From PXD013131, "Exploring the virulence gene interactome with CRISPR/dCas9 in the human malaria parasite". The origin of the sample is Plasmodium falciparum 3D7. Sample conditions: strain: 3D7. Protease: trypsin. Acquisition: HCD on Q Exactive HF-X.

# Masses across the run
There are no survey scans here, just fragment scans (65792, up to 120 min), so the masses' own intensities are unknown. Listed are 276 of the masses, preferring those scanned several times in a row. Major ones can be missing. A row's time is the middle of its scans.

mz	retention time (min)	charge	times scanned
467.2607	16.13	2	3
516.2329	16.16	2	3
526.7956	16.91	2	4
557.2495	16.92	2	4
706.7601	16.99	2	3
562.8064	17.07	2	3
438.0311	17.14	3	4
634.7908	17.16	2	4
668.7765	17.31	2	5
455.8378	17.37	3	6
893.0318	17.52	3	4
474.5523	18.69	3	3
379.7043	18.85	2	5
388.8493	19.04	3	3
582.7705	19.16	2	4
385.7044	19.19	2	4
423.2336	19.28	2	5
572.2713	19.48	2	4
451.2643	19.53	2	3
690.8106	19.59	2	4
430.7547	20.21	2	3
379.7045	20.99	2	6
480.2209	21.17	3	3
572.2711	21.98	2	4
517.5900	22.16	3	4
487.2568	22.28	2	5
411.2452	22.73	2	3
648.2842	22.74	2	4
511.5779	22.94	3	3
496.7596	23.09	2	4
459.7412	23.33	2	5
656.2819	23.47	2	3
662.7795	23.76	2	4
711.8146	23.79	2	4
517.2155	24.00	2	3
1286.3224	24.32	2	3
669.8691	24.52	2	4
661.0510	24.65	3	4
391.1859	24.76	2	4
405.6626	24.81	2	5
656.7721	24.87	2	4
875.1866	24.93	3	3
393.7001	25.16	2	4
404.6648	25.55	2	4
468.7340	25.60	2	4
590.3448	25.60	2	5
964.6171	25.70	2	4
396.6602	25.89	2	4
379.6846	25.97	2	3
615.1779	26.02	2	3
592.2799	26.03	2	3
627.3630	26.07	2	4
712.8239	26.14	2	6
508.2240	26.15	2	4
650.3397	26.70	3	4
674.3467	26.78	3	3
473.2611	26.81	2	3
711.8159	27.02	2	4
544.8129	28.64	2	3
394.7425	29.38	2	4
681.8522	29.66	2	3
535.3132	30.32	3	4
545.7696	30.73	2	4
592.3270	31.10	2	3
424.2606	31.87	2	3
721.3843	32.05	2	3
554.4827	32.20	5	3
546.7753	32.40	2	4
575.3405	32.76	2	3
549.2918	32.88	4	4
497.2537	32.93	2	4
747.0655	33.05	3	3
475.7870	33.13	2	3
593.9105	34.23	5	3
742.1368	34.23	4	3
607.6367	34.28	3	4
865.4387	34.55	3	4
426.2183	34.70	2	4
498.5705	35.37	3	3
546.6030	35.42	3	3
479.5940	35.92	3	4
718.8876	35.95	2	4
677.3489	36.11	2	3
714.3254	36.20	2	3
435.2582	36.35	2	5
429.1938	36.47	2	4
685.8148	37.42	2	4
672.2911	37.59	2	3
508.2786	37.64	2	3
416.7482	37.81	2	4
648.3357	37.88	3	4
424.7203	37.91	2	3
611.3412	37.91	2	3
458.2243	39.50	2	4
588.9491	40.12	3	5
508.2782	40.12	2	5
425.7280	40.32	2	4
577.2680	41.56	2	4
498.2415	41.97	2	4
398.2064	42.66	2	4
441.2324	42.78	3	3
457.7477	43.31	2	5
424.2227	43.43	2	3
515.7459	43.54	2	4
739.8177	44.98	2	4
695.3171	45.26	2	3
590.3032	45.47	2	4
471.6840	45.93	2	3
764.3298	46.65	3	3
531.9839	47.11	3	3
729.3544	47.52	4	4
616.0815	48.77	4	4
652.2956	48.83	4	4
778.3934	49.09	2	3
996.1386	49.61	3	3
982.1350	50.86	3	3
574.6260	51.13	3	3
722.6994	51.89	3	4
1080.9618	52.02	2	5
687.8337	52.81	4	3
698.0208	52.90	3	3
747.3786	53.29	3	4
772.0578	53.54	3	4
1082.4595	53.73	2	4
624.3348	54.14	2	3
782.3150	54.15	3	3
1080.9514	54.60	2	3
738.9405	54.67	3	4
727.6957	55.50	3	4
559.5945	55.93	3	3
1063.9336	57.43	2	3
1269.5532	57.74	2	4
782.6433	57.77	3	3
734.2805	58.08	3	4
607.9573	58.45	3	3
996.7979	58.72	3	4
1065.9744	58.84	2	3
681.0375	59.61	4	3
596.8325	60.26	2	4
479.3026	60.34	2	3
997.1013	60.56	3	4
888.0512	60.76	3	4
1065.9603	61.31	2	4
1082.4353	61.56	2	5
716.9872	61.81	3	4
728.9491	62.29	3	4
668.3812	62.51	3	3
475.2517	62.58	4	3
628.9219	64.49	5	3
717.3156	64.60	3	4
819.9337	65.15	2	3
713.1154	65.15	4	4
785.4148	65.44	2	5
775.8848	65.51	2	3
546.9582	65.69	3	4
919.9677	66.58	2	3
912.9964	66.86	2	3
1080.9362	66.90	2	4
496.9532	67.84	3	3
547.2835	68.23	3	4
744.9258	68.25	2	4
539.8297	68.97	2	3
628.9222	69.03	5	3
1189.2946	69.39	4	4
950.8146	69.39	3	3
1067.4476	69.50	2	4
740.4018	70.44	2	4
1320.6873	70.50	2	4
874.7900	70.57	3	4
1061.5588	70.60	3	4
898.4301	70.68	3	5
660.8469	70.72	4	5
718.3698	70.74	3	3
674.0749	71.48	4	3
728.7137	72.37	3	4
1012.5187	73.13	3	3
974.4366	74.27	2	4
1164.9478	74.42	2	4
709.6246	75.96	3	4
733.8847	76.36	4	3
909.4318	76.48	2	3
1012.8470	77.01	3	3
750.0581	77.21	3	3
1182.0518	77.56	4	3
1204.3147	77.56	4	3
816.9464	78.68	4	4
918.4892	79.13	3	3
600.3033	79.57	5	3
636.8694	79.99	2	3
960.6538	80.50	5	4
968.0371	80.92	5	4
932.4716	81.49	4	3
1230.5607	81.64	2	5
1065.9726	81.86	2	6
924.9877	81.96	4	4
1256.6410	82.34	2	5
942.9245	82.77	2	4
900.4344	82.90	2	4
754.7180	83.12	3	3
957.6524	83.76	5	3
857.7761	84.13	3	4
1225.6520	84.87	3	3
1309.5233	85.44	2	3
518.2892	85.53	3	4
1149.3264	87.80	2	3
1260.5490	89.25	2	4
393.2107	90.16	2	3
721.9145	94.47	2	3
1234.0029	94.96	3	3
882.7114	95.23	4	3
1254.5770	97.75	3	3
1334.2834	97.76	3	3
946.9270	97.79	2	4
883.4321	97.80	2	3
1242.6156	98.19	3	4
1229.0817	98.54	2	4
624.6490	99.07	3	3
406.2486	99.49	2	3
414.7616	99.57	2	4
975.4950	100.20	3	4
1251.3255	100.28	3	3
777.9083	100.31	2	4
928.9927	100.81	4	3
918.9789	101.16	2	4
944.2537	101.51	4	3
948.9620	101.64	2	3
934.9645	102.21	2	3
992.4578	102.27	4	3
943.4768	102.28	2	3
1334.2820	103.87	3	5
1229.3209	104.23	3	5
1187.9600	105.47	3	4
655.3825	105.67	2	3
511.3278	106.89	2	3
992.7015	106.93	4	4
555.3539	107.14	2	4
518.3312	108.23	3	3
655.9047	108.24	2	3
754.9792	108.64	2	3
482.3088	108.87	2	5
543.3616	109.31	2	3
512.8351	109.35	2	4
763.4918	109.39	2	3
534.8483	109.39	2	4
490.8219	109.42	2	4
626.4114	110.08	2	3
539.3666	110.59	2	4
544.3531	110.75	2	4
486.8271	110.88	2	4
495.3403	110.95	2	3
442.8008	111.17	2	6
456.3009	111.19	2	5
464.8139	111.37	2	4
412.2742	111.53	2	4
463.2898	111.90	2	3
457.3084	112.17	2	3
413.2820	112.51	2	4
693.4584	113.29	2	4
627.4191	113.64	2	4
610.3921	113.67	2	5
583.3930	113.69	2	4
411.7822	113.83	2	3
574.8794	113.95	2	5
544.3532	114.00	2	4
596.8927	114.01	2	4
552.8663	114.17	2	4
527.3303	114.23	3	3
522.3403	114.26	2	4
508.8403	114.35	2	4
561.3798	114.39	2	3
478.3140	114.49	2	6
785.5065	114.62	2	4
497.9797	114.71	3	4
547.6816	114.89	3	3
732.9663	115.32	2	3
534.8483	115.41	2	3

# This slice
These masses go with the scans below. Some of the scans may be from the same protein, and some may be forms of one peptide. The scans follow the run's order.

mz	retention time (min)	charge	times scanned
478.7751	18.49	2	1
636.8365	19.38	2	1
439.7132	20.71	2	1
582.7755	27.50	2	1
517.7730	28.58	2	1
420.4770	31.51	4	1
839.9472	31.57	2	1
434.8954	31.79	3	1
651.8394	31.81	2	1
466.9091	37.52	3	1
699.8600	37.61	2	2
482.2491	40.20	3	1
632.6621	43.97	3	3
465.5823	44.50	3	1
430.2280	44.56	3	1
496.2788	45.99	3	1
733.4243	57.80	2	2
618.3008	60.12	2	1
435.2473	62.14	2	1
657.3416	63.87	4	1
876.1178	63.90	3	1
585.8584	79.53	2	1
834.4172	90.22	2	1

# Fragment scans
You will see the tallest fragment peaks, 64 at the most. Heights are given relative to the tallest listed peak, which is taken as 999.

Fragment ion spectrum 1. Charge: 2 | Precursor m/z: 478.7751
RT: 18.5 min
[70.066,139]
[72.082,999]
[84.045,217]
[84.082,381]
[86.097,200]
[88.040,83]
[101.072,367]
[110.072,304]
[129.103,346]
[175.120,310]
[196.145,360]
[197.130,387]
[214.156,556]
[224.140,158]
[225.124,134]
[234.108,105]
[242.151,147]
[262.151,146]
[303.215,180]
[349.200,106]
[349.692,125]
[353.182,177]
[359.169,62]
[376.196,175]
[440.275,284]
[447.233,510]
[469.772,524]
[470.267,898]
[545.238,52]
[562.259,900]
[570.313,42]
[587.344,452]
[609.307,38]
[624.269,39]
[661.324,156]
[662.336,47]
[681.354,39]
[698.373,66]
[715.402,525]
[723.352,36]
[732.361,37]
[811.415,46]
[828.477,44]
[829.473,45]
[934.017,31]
What each peak is:
imm Q-17: 84.05
imm K-17: 84.08
imm L/I: 86.10
a1: 101.07
imm H: 110.07
y1-18: 129.10
a2: 214.16
b2-18: 224.14
b2-17: 225.12
b2: 242.15
y2: 303.22
y5-17^2+: 349.69
b3-17: 353.18
y3: 440.28
prec-18^2+: 469.77
prec-17^2+: 470.27
y4-17: 570.31
y4: 587.34
y5-17: 698.37
y5: 715.40
First choice: QIQFHRK 0.99

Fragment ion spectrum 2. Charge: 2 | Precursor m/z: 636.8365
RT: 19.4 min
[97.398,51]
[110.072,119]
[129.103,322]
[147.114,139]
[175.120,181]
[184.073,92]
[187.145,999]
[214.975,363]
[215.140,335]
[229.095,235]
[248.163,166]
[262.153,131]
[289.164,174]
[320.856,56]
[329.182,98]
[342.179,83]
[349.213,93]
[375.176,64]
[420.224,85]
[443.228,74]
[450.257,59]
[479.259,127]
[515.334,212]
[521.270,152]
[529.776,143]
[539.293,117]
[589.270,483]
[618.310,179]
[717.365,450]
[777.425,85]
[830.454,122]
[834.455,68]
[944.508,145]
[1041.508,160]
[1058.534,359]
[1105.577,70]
What each peak is:
y1: 175.12
a2: 187.15
b2: 215.14
int(NN): 229.10
y2: 289.16
b3: 329.18
int(INN): 342.18
b4: 443.23
y9-17^2+: 521.27
y9^2+: 529.78
b5-17: 539.29
y5: 589.27
y6: 717.37
y7: 830.45
y8: 944.51
y9-17: 1041.51
y9: 1058.53
First choice: TINNLKGNENR 0.99

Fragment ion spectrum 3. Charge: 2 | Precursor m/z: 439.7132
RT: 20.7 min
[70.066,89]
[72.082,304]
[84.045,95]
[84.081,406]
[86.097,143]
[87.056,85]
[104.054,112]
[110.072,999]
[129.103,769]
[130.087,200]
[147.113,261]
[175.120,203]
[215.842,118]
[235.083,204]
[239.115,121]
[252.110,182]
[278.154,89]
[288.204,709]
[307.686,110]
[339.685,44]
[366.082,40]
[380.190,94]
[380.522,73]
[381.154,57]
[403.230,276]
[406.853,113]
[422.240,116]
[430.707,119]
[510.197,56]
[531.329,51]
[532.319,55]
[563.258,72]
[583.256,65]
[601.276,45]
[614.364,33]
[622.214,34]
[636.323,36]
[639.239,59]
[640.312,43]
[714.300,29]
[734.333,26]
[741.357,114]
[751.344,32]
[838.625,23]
What each peak is:
imm Q-17: 84.05
imm K-17: 84.08
imm M: 104.05
imm H: 110.07
y1-18: 129.10
y1-17: 130.09
y1: 147.11
b2: 239.12
y2: 278.15
prec-18^2+: 430.71
b5-18: 583.26
b5: 601.28
y5: 640.31
b6-18: 714.30
y6: 741.36
First choice: HTSFQMK 0.95

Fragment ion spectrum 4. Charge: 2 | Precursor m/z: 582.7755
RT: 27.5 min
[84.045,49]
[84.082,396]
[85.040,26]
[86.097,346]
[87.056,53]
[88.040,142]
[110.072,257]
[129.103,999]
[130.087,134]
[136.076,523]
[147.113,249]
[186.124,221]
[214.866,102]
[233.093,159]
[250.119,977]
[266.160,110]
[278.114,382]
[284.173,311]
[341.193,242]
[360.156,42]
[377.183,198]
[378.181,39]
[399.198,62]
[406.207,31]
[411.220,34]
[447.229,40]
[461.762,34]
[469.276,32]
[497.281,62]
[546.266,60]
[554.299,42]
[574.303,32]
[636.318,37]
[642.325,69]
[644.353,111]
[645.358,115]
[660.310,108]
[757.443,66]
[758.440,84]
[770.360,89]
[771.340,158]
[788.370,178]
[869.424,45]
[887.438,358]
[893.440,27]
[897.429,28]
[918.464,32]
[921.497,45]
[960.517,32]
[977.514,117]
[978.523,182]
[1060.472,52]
What each peak is:
imm Q-17: 84.05
imm K-17: 84.08
a1: 87.06
imm D: 88.04
imm H: 110.07
y1-18: 129.10
y1-17: 130.09
imm Y: 136.08
y1: 147.11
a2: 250.12
y2-18: 266.16
b2: 278.11
y2: 284.17
b3-17: 360.16
b3: 377.18
y3: 399.20
y4: 546.27
y5: 660.31
y6-18: 770.36
y6-17: 771.34
y6: 788.37
y7-18: 869.42
y7: 887.44
First choice: NYVQNFDHK 0.99

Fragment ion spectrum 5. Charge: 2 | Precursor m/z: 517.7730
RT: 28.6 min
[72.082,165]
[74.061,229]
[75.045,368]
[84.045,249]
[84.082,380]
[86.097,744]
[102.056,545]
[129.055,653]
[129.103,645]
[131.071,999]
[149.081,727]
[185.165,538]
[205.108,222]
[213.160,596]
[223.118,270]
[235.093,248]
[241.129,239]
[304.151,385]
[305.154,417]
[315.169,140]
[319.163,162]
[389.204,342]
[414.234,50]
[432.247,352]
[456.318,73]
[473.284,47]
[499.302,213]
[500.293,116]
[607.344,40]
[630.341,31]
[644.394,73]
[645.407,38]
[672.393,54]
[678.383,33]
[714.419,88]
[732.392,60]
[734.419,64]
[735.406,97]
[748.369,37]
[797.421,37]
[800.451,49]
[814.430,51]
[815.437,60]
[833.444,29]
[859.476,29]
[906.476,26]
What each peak is:
imm T: 74.06
imm E-18: 84.05
imm K-17: 84.08
imm L/I: 86.10
imm E: 102.06
y2: 235.09
b4: 456.32
a6: 644.39
b6: 672.39
b7: 800.45
First choice: KLTISEQSE 0.90

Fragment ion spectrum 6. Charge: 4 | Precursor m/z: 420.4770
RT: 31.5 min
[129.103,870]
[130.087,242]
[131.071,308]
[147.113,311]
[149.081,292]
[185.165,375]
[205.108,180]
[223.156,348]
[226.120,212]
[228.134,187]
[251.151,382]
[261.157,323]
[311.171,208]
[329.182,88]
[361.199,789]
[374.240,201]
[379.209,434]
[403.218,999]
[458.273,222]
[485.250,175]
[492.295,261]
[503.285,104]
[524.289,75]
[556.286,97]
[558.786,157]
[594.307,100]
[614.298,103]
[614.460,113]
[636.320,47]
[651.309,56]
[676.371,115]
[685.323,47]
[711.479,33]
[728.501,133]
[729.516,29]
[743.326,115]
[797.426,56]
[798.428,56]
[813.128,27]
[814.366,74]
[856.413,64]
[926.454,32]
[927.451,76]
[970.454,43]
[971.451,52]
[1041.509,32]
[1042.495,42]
What each peak is:
y1-18: 129.10
y1-17: 130.09
y1: 147.11
a2: 223.16
int(LN): 228.13
b2: 251.15
y2: 261.16
b3-18: 361.20
y3: 374.24
b3: 379.21
int(VRND): 485.25
b4: 492.30
y4: 503.29
b9^2+: 524.29
y9^2+: 558.79
y10^2+: 594.31
First choice: HIQLAVRNDEELNK 0.99

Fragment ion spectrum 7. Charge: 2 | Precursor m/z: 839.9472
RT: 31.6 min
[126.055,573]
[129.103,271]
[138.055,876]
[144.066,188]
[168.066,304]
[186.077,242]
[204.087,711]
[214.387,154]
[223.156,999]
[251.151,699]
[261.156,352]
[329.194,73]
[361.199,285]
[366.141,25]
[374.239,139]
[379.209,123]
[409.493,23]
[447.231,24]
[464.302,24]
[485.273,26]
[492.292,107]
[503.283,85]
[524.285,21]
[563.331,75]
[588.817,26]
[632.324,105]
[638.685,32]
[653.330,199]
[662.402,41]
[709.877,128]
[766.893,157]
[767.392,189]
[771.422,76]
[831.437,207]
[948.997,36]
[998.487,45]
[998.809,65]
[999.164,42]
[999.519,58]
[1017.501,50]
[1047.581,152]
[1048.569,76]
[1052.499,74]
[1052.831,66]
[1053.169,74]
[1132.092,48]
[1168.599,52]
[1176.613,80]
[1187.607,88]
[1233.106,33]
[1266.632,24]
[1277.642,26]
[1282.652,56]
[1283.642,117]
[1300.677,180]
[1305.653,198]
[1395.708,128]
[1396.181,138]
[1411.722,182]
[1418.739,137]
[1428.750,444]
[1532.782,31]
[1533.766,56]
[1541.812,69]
Same neutral mass as scan 6, at another charge and at about the same time. Recurring here: that scan's b2, b3, b4, b9^2+, y2, y3 and y4.
What each peak is:
y1-18: 129.10
a2: 223.16
b2: 251.15
y2: 261.16
b3-18: 361.20
y3: 374.24
b3: 379.21
a4: 464.30
y4-18: 485.27
b4: 492.29
y4: 503.28
b9^2+: 524.29
b5: 563.33
b10^2+: 588.82
y5: 632.32
b11^2+: 653.33
b6: 662.40
b12^2+: 709.88
b13^2+: 766.89
b13^2+ iso1: 767.39
y13^2+: 771.42
prec-17^2+: 831.44
y8: 1017.50
b9: 1047.58
b10: 1176.61
y10: 1187.61
y11-18: 1282.65
y11-17: 1283.64
y11: 1300.68
b11: 1305.65
y12-17: 1411.72
b12: 1418.74
y12: 1428.75
b13: 1532.78
y13: 1541.81
First choice: HIQLAVRNDEELNK 0.99

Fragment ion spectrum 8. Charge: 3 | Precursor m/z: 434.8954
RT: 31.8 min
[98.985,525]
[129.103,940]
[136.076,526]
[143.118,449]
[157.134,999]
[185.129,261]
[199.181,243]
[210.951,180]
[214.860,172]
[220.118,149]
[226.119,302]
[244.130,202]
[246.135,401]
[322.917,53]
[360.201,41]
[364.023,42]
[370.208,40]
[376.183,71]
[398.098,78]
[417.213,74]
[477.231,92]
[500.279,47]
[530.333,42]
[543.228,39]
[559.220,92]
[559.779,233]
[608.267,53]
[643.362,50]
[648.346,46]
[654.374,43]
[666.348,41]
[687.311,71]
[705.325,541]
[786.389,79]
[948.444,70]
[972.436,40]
What each peak is:
y1-18: 129.10
a2: 157.13
b2: 185.13
y2-18: 244.13
y3: 376.18
y7^2+: 417.21
y4: 477.23
int(PMTND): 559.22
y10^2+: 559.78
y5: 608.27
y6-18: 687.31
y6: 705.33
y8: 948.44
First choice: ALGLDKPMTNDK 0.99

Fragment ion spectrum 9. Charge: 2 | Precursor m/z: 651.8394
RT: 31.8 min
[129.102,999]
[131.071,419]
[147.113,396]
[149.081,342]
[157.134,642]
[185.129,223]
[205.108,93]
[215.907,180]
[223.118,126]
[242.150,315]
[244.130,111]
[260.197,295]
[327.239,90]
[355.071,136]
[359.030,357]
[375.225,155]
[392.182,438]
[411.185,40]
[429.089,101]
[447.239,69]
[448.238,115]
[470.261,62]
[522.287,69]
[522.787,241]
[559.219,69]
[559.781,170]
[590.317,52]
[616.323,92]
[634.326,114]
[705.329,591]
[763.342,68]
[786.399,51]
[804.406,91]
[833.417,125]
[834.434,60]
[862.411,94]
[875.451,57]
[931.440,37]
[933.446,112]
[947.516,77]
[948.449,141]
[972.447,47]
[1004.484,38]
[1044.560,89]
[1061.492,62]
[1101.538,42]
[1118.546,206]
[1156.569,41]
Same neutral mass as scan 8, in a different charge state and at about the same time. Shared peaks include scan 8's b2, y6, y8 and y10^2+.
What each peak is:
y1-18: 129.10
y1: 147.11
a2: 157.13
b2: 185.13
b3: 242.15
y2-18: 244.13
b5: 470.26
int(PMTND): 559.22
y10^2+: 559.78
y11^2+: 616.32
y6: 705.33
y7: 833.42
y8: 948.45
y10-17: 1101.54
y10: 1118.55
b11: 1156.57
First choice: ALGLDKPMTNDK 0.99

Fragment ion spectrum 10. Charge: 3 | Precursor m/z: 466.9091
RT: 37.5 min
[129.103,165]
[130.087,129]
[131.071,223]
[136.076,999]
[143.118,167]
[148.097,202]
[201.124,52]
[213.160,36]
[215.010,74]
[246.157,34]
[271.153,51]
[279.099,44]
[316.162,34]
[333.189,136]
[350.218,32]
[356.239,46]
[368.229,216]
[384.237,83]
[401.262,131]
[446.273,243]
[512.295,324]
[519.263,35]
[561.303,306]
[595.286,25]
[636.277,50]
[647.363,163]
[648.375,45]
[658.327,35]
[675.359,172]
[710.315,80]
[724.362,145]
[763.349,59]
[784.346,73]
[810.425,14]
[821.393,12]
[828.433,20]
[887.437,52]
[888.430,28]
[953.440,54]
What each peak is:
imm Y: 136.08
int(LS): 201.12
y2: 246.16
b2: 271.15
int(YD): 279.10
y3-17: 316.16
y3: 333.19
a3: 356.24
b3: 384.24
y4: 446.27
b4: 512.30
y5: 561.30
a5: 647.36
b5-17: 658.33
b5: 675.36
y6: 724.36
b6-17: 821.39
y7: 887.44
First choice: RNLQYYDLSAR 0.99

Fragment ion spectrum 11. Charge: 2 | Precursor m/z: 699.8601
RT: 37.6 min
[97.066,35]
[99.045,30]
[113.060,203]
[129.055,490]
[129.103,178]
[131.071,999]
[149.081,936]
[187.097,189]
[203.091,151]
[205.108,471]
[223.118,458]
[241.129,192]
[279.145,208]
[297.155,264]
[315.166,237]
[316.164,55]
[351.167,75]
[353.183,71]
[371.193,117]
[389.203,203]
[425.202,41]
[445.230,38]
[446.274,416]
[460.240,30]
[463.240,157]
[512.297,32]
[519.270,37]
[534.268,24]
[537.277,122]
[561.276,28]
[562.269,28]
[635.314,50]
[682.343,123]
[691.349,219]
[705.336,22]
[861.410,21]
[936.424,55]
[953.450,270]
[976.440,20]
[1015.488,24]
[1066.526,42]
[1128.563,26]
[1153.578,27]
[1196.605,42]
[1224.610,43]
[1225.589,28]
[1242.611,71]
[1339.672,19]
What each peak is:
y3-17: 316.16
y4: 446.27
b4: 512.30
prec-17^2+: 691.35
b7-17: 936.42
b7: 953.45
y8: 1015.49
b8: 1066.53
y9: 1128.56
b9: 1153.58
a10: 1196.61
b10: 1224.61
y10-17: 1225.59
y10: 1242.61
First choice: RNLQYYDLSAR 0.99

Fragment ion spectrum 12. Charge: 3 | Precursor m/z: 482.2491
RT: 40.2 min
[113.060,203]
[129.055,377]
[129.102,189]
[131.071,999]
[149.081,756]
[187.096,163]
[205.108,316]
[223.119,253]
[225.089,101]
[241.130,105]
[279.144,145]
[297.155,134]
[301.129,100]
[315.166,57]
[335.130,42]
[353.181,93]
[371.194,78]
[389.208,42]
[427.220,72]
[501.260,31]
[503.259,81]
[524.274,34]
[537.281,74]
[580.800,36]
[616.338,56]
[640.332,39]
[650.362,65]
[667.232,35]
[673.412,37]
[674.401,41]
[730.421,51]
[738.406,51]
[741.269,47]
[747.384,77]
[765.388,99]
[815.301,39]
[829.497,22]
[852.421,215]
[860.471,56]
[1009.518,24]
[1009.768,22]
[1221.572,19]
What each peak is:
y1-18: 129.10
y4: 503.26
y9^2+: 580.80
y5: 616.34
y6: 747.38
y7: 860.47
First choice: NGIYHLMINNQK 0.90

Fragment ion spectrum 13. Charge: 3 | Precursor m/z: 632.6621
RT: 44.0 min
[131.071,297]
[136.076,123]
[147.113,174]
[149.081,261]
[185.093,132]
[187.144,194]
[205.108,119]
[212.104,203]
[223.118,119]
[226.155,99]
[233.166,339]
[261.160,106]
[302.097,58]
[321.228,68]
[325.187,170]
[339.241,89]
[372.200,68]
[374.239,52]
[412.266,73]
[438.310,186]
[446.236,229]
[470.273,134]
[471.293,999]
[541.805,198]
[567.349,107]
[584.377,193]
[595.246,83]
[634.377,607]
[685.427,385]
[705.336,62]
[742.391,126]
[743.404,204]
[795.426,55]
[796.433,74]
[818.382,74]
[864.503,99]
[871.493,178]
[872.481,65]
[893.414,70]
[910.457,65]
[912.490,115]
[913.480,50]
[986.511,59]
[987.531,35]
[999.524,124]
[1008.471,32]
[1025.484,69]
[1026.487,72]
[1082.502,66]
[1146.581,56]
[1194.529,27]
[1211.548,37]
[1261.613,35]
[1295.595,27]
What each peak is:
y1: 147.11
b2: 226.16
int(DGE): 302.10
b3-18: 321.23
int(LPN): 325.19
b3: 339.24
y3: 374.24
b4: 438.31
y4: 471.29
b5: 567.35
y5: 584.38
y6: 685.43
b7: 795.43
y8: 871.49
b8: 910.46
y9: 986.51
b9-17: 1008.47
b9: 1025.48
b9 iso1: 1026.49
b10: 1082.50
b11-17: 1194.53
b11: 1211.55
b12-17: 1295.60
First choice: KPLVENNDDGETLPNIK 0.99

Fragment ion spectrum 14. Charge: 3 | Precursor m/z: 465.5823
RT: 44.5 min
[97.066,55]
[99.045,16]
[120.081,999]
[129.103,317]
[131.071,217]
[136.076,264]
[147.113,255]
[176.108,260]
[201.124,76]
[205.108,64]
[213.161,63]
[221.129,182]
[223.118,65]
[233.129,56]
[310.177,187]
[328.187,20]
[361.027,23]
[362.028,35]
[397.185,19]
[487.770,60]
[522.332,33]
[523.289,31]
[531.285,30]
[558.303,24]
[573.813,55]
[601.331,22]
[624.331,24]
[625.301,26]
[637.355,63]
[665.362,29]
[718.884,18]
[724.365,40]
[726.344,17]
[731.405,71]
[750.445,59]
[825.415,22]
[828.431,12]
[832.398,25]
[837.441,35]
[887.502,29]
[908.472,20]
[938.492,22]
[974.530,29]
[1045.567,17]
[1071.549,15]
What each peak is:
imm F: 120.08
y1-18: 129.10
imm Y: 136.08
y1: 147.11
int(VI): 213.16
a2: 221.13
y2: 310.18
int(IDV): 328.19
int(TASH): 397.19
y8^2+: 487.77
y4: 522.33
y9^2+: 523.29
y10^2+: 573.81
y11^2+: 624.33
y5: 637.36
y6: 750.45
y7: 887.50
y8: 974.53
y9: 1045.57
First choice: FTTASHIDVIYK 0.99

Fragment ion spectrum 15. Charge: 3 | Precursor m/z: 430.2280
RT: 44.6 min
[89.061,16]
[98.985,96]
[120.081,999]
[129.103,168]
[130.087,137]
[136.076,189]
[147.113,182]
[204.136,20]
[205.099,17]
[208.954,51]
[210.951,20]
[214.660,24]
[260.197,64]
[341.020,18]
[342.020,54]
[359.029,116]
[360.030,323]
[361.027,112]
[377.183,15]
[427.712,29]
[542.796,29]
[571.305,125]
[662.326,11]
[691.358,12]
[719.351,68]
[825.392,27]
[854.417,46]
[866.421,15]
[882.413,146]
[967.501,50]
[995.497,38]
What each peak is:
imm F: 120.08
y1-18: 129.10
y1-17: 130.09
imm Y: 136.08
y1: 147.11
b2: 205.10
y2: 260.20
y9^2+: 542.80
y10^2+: 571.31
b8: 866.42
First choice: FGGLRDGYYIK 0.99

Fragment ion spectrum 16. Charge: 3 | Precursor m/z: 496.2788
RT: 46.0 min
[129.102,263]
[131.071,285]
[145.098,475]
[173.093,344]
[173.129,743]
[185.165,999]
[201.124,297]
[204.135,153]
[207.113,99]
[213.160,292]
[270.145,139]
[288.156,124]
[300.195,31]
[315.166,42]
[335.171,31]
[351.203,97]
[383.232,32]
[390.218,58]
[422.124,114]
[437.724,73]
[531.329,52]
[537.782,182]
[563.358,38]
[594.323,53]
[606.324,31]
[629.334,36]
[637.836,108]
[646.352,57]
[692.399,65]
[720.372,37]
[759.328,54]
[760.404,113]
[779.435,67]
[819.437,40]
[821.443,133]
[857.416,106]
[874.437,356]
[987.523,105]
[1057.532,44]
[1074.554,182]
What each peak is:
int(SL-28): 173.13
a2: 185.17
int(SL): 201.12
b2: 213.16
int(SLS-18): 270.15
int(SLS): 288.16
b3: 300.20
y5-17^2+: 315.17
y7^2+: 437.72
y4: 531.33
y9^2+: 537.78
y10^2+: 594.32
y11^2+: 637.84
y5: 646.35
y7-17: 857.42
y7: 874.44
y8: 987.52
y9-17: 1057.53
y9: 1074.55
First choice: LVSLSINNDDIKR 0.99

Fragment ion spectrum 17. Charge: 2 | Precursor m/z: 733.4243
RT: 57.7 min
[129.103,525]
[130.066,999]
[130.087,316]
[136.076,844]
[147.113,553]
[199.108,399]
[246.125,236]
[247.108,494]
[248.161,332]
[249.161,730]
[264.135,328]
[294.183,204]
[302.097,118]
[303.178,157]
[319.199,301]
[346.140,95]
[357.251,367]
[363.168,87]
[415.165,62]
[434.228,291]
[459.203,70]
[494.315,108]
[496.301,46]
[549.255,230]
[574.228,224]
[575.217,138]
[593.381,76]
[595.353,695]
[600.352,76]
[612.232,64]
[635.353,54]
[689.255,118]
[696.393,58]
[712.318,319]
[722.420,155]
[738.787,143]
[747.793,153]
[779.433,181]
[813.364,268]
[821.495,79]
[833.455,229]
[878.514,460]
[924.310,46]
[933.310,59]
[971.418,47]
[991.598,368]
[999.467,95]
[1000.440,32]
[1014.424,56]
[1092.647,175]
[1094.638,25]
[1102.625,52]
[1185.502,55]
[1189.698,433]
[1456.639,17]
What each peak is:
y1-18: 129.10
y1-17: 130.09
imm Y: 136.08
y1: 147.11
int(PT): 199.11
a2: 249.16
y3: 357.25
y4: 494.32
y9^2+: 496.30
y5: 593.38
y11^2+: 595.35
y6: 722.42
y7: 821.50
y8: 878.51
y9: 991.60
y10: 1092.65
y11: 1189.70
First choice: YIPTLGVEVHPLK 0.99

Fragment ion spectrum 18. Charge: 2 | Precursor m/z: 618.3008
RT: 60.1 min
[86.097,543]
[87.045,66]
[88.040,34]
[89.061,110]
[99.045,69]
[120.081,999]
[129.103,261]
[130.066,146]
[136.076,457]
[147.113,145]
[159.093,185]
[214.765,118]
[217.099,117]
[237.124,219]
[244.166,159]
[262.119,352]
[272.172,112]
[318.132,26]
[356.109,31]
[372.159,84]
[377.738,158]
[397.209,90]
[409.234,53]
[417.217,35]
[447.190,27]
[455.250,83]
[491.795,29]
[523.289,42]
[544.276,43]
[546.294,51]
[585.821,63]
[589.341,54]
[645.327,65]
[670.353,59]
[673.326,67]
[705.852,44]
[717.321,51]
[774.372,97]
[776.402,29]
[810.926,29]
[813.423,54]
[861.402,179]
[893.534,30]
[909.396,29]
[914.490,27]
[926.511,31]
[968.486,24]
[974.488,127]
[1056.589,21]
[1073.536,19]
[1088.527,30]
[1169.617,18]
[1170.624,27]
What each peak is:
imm L/I: 86.10
imm F: 120.08
y1-18: 129.10
imm Y: 136.08
y1: 147.11
b2: 262.12
int(SET): 318.13
y3: 397.21
y4: 544.28
y5: 645.33
y6: 774.37
y7: 861.40
y8: 974.49
y9: 1088.53
First choice: FNLSETFYSK 0.99

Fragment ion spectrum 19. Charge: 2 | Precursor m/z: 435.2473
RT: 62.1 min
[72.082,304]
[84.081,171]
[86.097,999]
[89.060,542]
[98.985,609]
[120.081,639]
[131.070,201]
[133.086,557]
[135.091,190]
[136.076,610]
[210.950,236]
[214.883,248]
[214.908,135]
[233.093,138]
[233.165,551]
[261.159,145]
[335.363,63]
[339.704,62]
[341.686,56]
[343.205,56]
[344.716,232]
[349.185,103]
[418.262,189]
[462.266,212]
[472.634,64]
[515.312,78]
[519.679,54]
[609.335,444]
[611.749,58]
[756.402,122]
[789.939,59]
What each peak is:
imm L/I: 86.10
imm F: 120.08
a2: 233.17
b2: 261.16
y3: 349.19
y4: 462.27
y5: 609.34
y6: 756.40
First choice: LFFLSSR 0.85; anything else 0.15

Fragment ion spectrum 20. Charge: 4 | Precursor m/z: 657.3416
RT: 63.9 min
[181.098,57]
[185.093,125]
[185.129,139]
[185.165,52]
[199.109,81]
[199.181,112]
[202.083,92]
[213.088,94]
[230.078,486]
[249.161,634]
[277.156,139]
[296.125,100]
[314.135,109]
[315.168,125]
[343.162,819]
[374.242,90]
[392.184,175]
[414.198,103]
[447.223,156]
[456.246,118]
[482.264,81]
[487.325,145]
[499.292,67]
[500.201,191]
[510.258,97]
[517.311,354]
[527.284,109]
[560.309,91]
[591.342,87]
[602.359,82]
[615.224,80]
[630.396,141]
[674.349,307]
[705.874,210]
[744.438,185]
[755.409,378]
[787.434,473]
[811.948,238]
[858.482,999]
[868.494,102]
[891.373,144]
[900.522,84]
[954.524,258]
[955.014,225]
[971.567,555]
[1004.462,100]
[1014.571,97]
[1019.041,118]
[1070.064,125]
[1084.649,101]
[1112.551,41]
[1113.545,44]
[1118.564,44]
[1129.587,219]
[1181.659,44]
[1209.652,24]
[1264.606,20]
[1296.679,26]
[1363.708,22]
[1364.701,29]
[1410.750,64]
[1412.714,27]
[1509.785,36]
What each peak is:
a2: 249.16
b2: 277.16
int(DPT-18): 296.13
int(DPT): 314.14
int(DIN): 343.16
y3: 374.24
b3: 392.18
int(DINL): 456.25
y4: 487.33
int(PTEGD): 500.20
y10^2+: 591.34
y5: 602.36
y12^2+: 705.87
y13^2+: 755.41
y14^2+: 811.95
y15^2+: 868.49
b8: 891.37
y17^2+: 954.52
b9: 1004.46
y18^2+: 1019.04
b20-17^2+: 1118.56
y10: 1181.66
y11: 1296.68
y12: 1410.75
y13: 1509.79
First choice: LYDPTEGDIIVNDSHNLKDINLK 0.99

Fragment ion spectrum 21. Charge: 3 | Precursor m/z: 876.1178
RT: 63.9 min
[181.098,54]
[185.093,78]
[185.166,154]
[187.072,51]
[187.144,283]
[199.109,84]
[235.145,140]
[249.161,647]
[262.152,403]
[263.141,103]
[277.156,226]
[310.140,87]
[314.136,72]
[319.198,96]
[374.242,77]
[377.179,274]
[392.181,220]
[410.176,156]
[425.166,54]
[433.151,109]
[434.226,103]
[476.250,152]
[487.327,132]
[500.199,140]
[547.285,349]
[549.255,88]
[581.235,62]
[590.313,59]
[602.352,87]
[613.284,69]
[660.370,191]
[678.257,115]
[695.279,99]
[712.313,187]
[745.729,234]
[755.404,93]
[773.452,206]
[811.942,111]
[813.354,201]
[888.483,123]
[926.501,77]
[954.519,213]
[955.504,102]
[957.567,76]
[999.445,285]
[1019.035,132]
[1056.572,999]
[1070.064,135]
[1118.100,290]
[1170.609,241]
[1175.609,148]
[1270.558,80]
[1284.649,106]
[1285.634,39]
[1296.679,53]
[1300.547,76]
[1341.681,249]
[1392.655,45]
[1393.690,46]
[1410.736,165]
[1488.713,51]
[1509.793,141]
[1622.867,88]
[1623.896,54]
The same neutral mass as scan 20, at another charge and at about the same time. The peaks in common include scan 20's y5, y11, y12, y13, y13^2+, y14^2+, y17^2+ and y18^2+.
What each peak is:
a2: 249.16
b2: 277.16
int(DPT): 314.14
y3: 374.24
b3: 392.18
y4: 487.33
int(PTEGD): 500.20
y5: 602.35
int(PTEGDI): 613.28
y20^3+: 745.73
y13^2+: 755.40
y14^2+: 811.94
y17^2+: 954.52
y8: 957.57
y18^2+: 1019.04
y20^2+: 1118.10
y21^2+: 1175.61
y11: 1296.68
y12-17: 1393.69
y12: 1410.74
y13: 1509.79
y14: 1622.87
First choice: LYDPTEGDIIVNDSHNLKDINLK 0.99
Likely interfering peptide: YVM(ox)GNNPADLLAVDSR (2+, m/z 875.92): y2 262.15, b2 263.14, y3 377.18, b3 410.18, y4 476.25, y5 547.29, y6 660.37, b6 695.28, y7 773.45, y8 888.48, y10 1056.57, y11 1170.61, y12 1284.65, y13 1341.68, y14 1488.71

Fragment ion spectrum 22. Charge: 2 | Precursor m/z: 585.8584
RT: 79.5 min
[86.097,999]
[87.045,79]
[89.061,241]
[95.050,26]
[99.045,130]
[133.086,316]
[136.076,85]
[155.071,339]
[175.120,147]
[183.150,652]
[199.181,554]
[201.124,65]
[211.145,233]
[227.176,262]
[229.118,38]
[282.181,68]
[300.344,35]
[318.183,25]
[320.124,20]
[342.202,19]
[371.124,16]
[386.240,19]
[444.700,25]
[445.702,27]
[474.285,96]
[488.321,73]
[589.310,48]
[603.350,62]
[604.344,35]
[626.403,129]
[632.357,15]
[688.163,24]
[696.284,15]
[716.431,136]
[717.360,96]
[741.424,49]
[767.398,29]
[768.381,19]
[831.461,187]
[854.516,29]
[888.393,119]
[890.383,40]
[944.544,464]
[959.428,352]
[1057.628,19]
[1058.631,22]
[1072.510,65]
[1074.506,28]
What each peak is:
imm L/I: 86.10
y1: 175.12
a2: 199.18
int(ID-28): 201.12
b2: 227.18
int(ID): 229.12
int(IID): 342.20
y4: 488.32
y5: 603.35
y6: 716.43
y7: 831.46
y8: 944.54
y9: 1057.63
y9 iso1: 1058.63
First choice: IIIDLDTIVR 0.99

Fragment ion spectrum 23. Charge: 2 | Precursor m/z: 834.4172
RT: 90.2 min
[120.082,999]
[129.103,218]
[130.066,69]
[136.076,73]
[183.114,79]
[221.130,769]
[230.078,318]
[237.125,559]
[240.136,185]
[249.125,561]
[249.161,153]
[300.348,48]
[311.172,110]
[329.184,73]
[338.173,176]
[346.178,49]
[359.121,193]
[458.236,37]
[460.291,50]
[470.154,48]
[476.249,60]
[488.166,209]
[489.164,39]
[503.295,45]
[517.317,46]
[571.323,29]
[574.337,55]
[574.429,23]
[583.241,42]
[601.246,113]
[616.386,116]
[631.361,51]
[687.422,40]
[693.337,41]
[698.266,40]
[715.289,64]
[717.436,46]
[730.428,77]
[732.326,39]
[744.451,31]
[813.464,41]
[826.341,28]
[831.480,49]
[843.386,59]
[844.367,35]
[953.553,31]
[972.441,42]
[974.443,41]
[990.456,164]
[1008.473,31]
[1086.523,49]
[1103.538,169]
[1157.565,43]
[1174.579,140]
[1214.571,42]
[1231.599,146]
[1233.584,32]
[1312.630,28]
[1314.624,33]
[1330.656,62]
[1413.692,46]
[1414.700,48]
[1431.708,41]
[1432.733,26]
What each peak is:
imm F: 120.08
int(TF-28): 221.13
b2: 230.08
y2: 237.13
int(TF): 249.13
int(AGVT): 329.18
y3: 338.17
b3: 359.12
int(KFLA): 460.29
b4-18: 470.15
y5-18: 476.25
b4: 488.17
int(LNKF): 503.30
b5-18: 583.24
b5: 601.25
b6-17: 698.27
b6: 715.29
b7: 843.39
y9: 953.55
b8-18: 972.44
b8: 990.46
b9-17: 1086.52
b9: 1103.54
b10-17: 1157.57
b10: 1174.58
b11-17: 1214.57
b11: 1231.60
b12: 1330.66
b13-18: 1413.69
b13-17: 1414.70
b13: 1431.71
First choice: NDEELNKFLAGVTFA 0.99

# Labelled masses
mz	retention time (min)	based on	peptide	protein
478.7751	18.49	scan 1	QIQFHRK	GTP-binding nuclear protein Ran (P38545)
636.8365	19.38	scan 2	TINNLKGNENR	PF3D7_0523000
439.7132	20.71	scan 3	HTSFQMK	Heptatricopeptide repeat and RAP domain-containing protein, putative (Q8I289)
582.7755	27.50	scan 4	NYVQNFDHK	Rhoptry protein, putative (Q8IBN7)
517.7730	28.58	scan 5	KLTISEQSE	Heptatricopeptide repeat and RAP domain-containing protein, putative (Q8I289)
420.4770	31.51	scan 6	HIQLAVRNDEELNK	Histone H2A (P40282)
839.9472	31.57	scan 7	HIQLAVRNDEELNK	Histone H2A (P40282)
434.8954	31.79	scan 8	ALGLDKPMTNDK	Rhoptry protein, putative (Q8IBN7)
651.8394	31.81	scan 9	ALGLDKPMTNDK	Rhoptry protein, putative (Q8IBN7)
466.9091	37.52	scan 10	RNLQYYDLSAR	GTP-binding nuclear protein Ran (P38545)
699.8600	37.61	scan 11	RNLQYYDLSAR	GTP-binding nuclear protein Ran (P38545)
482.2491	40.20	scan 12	NGIYHLMINNQK	PF3D7_0523000
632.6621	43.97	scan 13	KPLVENNDDGETLPNIK	PF3D7_0523000
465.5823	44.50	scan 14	FTTASHIDVIYK	Heptatricopeptide repeat and RAP domain-containing protein, putative (Q8I289)
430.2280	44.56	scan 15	FGGLRDGYYIK	GTP-binding nuclear protein Ran (P38545)
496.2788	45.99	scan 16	LVSLSINNDDIKR	Heptatricopeptide repeat and RAP domain-containing protein, putative (Q8I289)
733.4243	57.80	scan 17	YIPTLGVEVHPLK	GTP-binding nuclear protein Ran (P38545)
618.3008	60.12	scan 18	FNLSETFYSK	PF3D7_0523000
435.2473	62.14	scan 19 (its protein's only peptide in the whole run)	LFFLSSR	Uncharacterized protein (A0A5K1K7Z9) (rests on one peptide)
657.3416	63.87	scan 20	LYDPTEGDIIVNDSHNLKDINLK	PF3D7_0523000
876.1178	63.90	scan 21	LYDPTEGDIIVNDSHNLKDINLK	PF3D7_0523000
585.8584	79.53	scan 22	IIIDLDTIVR	Heptatricopeptide repeat and RAP domain-containing protein, putative (Q8I289)
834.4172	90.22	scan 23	NDEELNKFLAGVTFA	Histone H2A (P40282)

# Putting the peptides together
- Scans 1, 10, 11, 15 and 17: 4 peptides of GTP-binding nuclear protein Ran (P38545). These scans cover residues 38-50, 71-81 and 134-151 of its 214 residues.
- Scans 2, 12, 13, 18, 20 and 21: 5 peptides of Multidrug resistance protein 1 (PF3D7_0523000, Q7K6A5). These scans cover residues 257-266, 360-376, 429-451, 604-614 and 684-695 of its 1419 residues.
- Scans 3, 5, 14, 16 and 22: 5 peptides of Heptatricopeptide repeat and RAP domain-containing protein, putative (PF3D7_0105200, Q8I289). These scans cover residues 145-157, 300-311, 487-503 and 560-568 of its 568 residues.
- Scans 4, 8 and 9: 2 peptides of Rhoptry protein, putative (PF3D7_0721400, Q8IBN7). These scans cover residues 11-19 and 148-159 of its 214 residues.
- Scans 6, 7 and 23: 2 peptides of Histone H2A (P40282). These scans cover residues 83-104 of its 132 residues.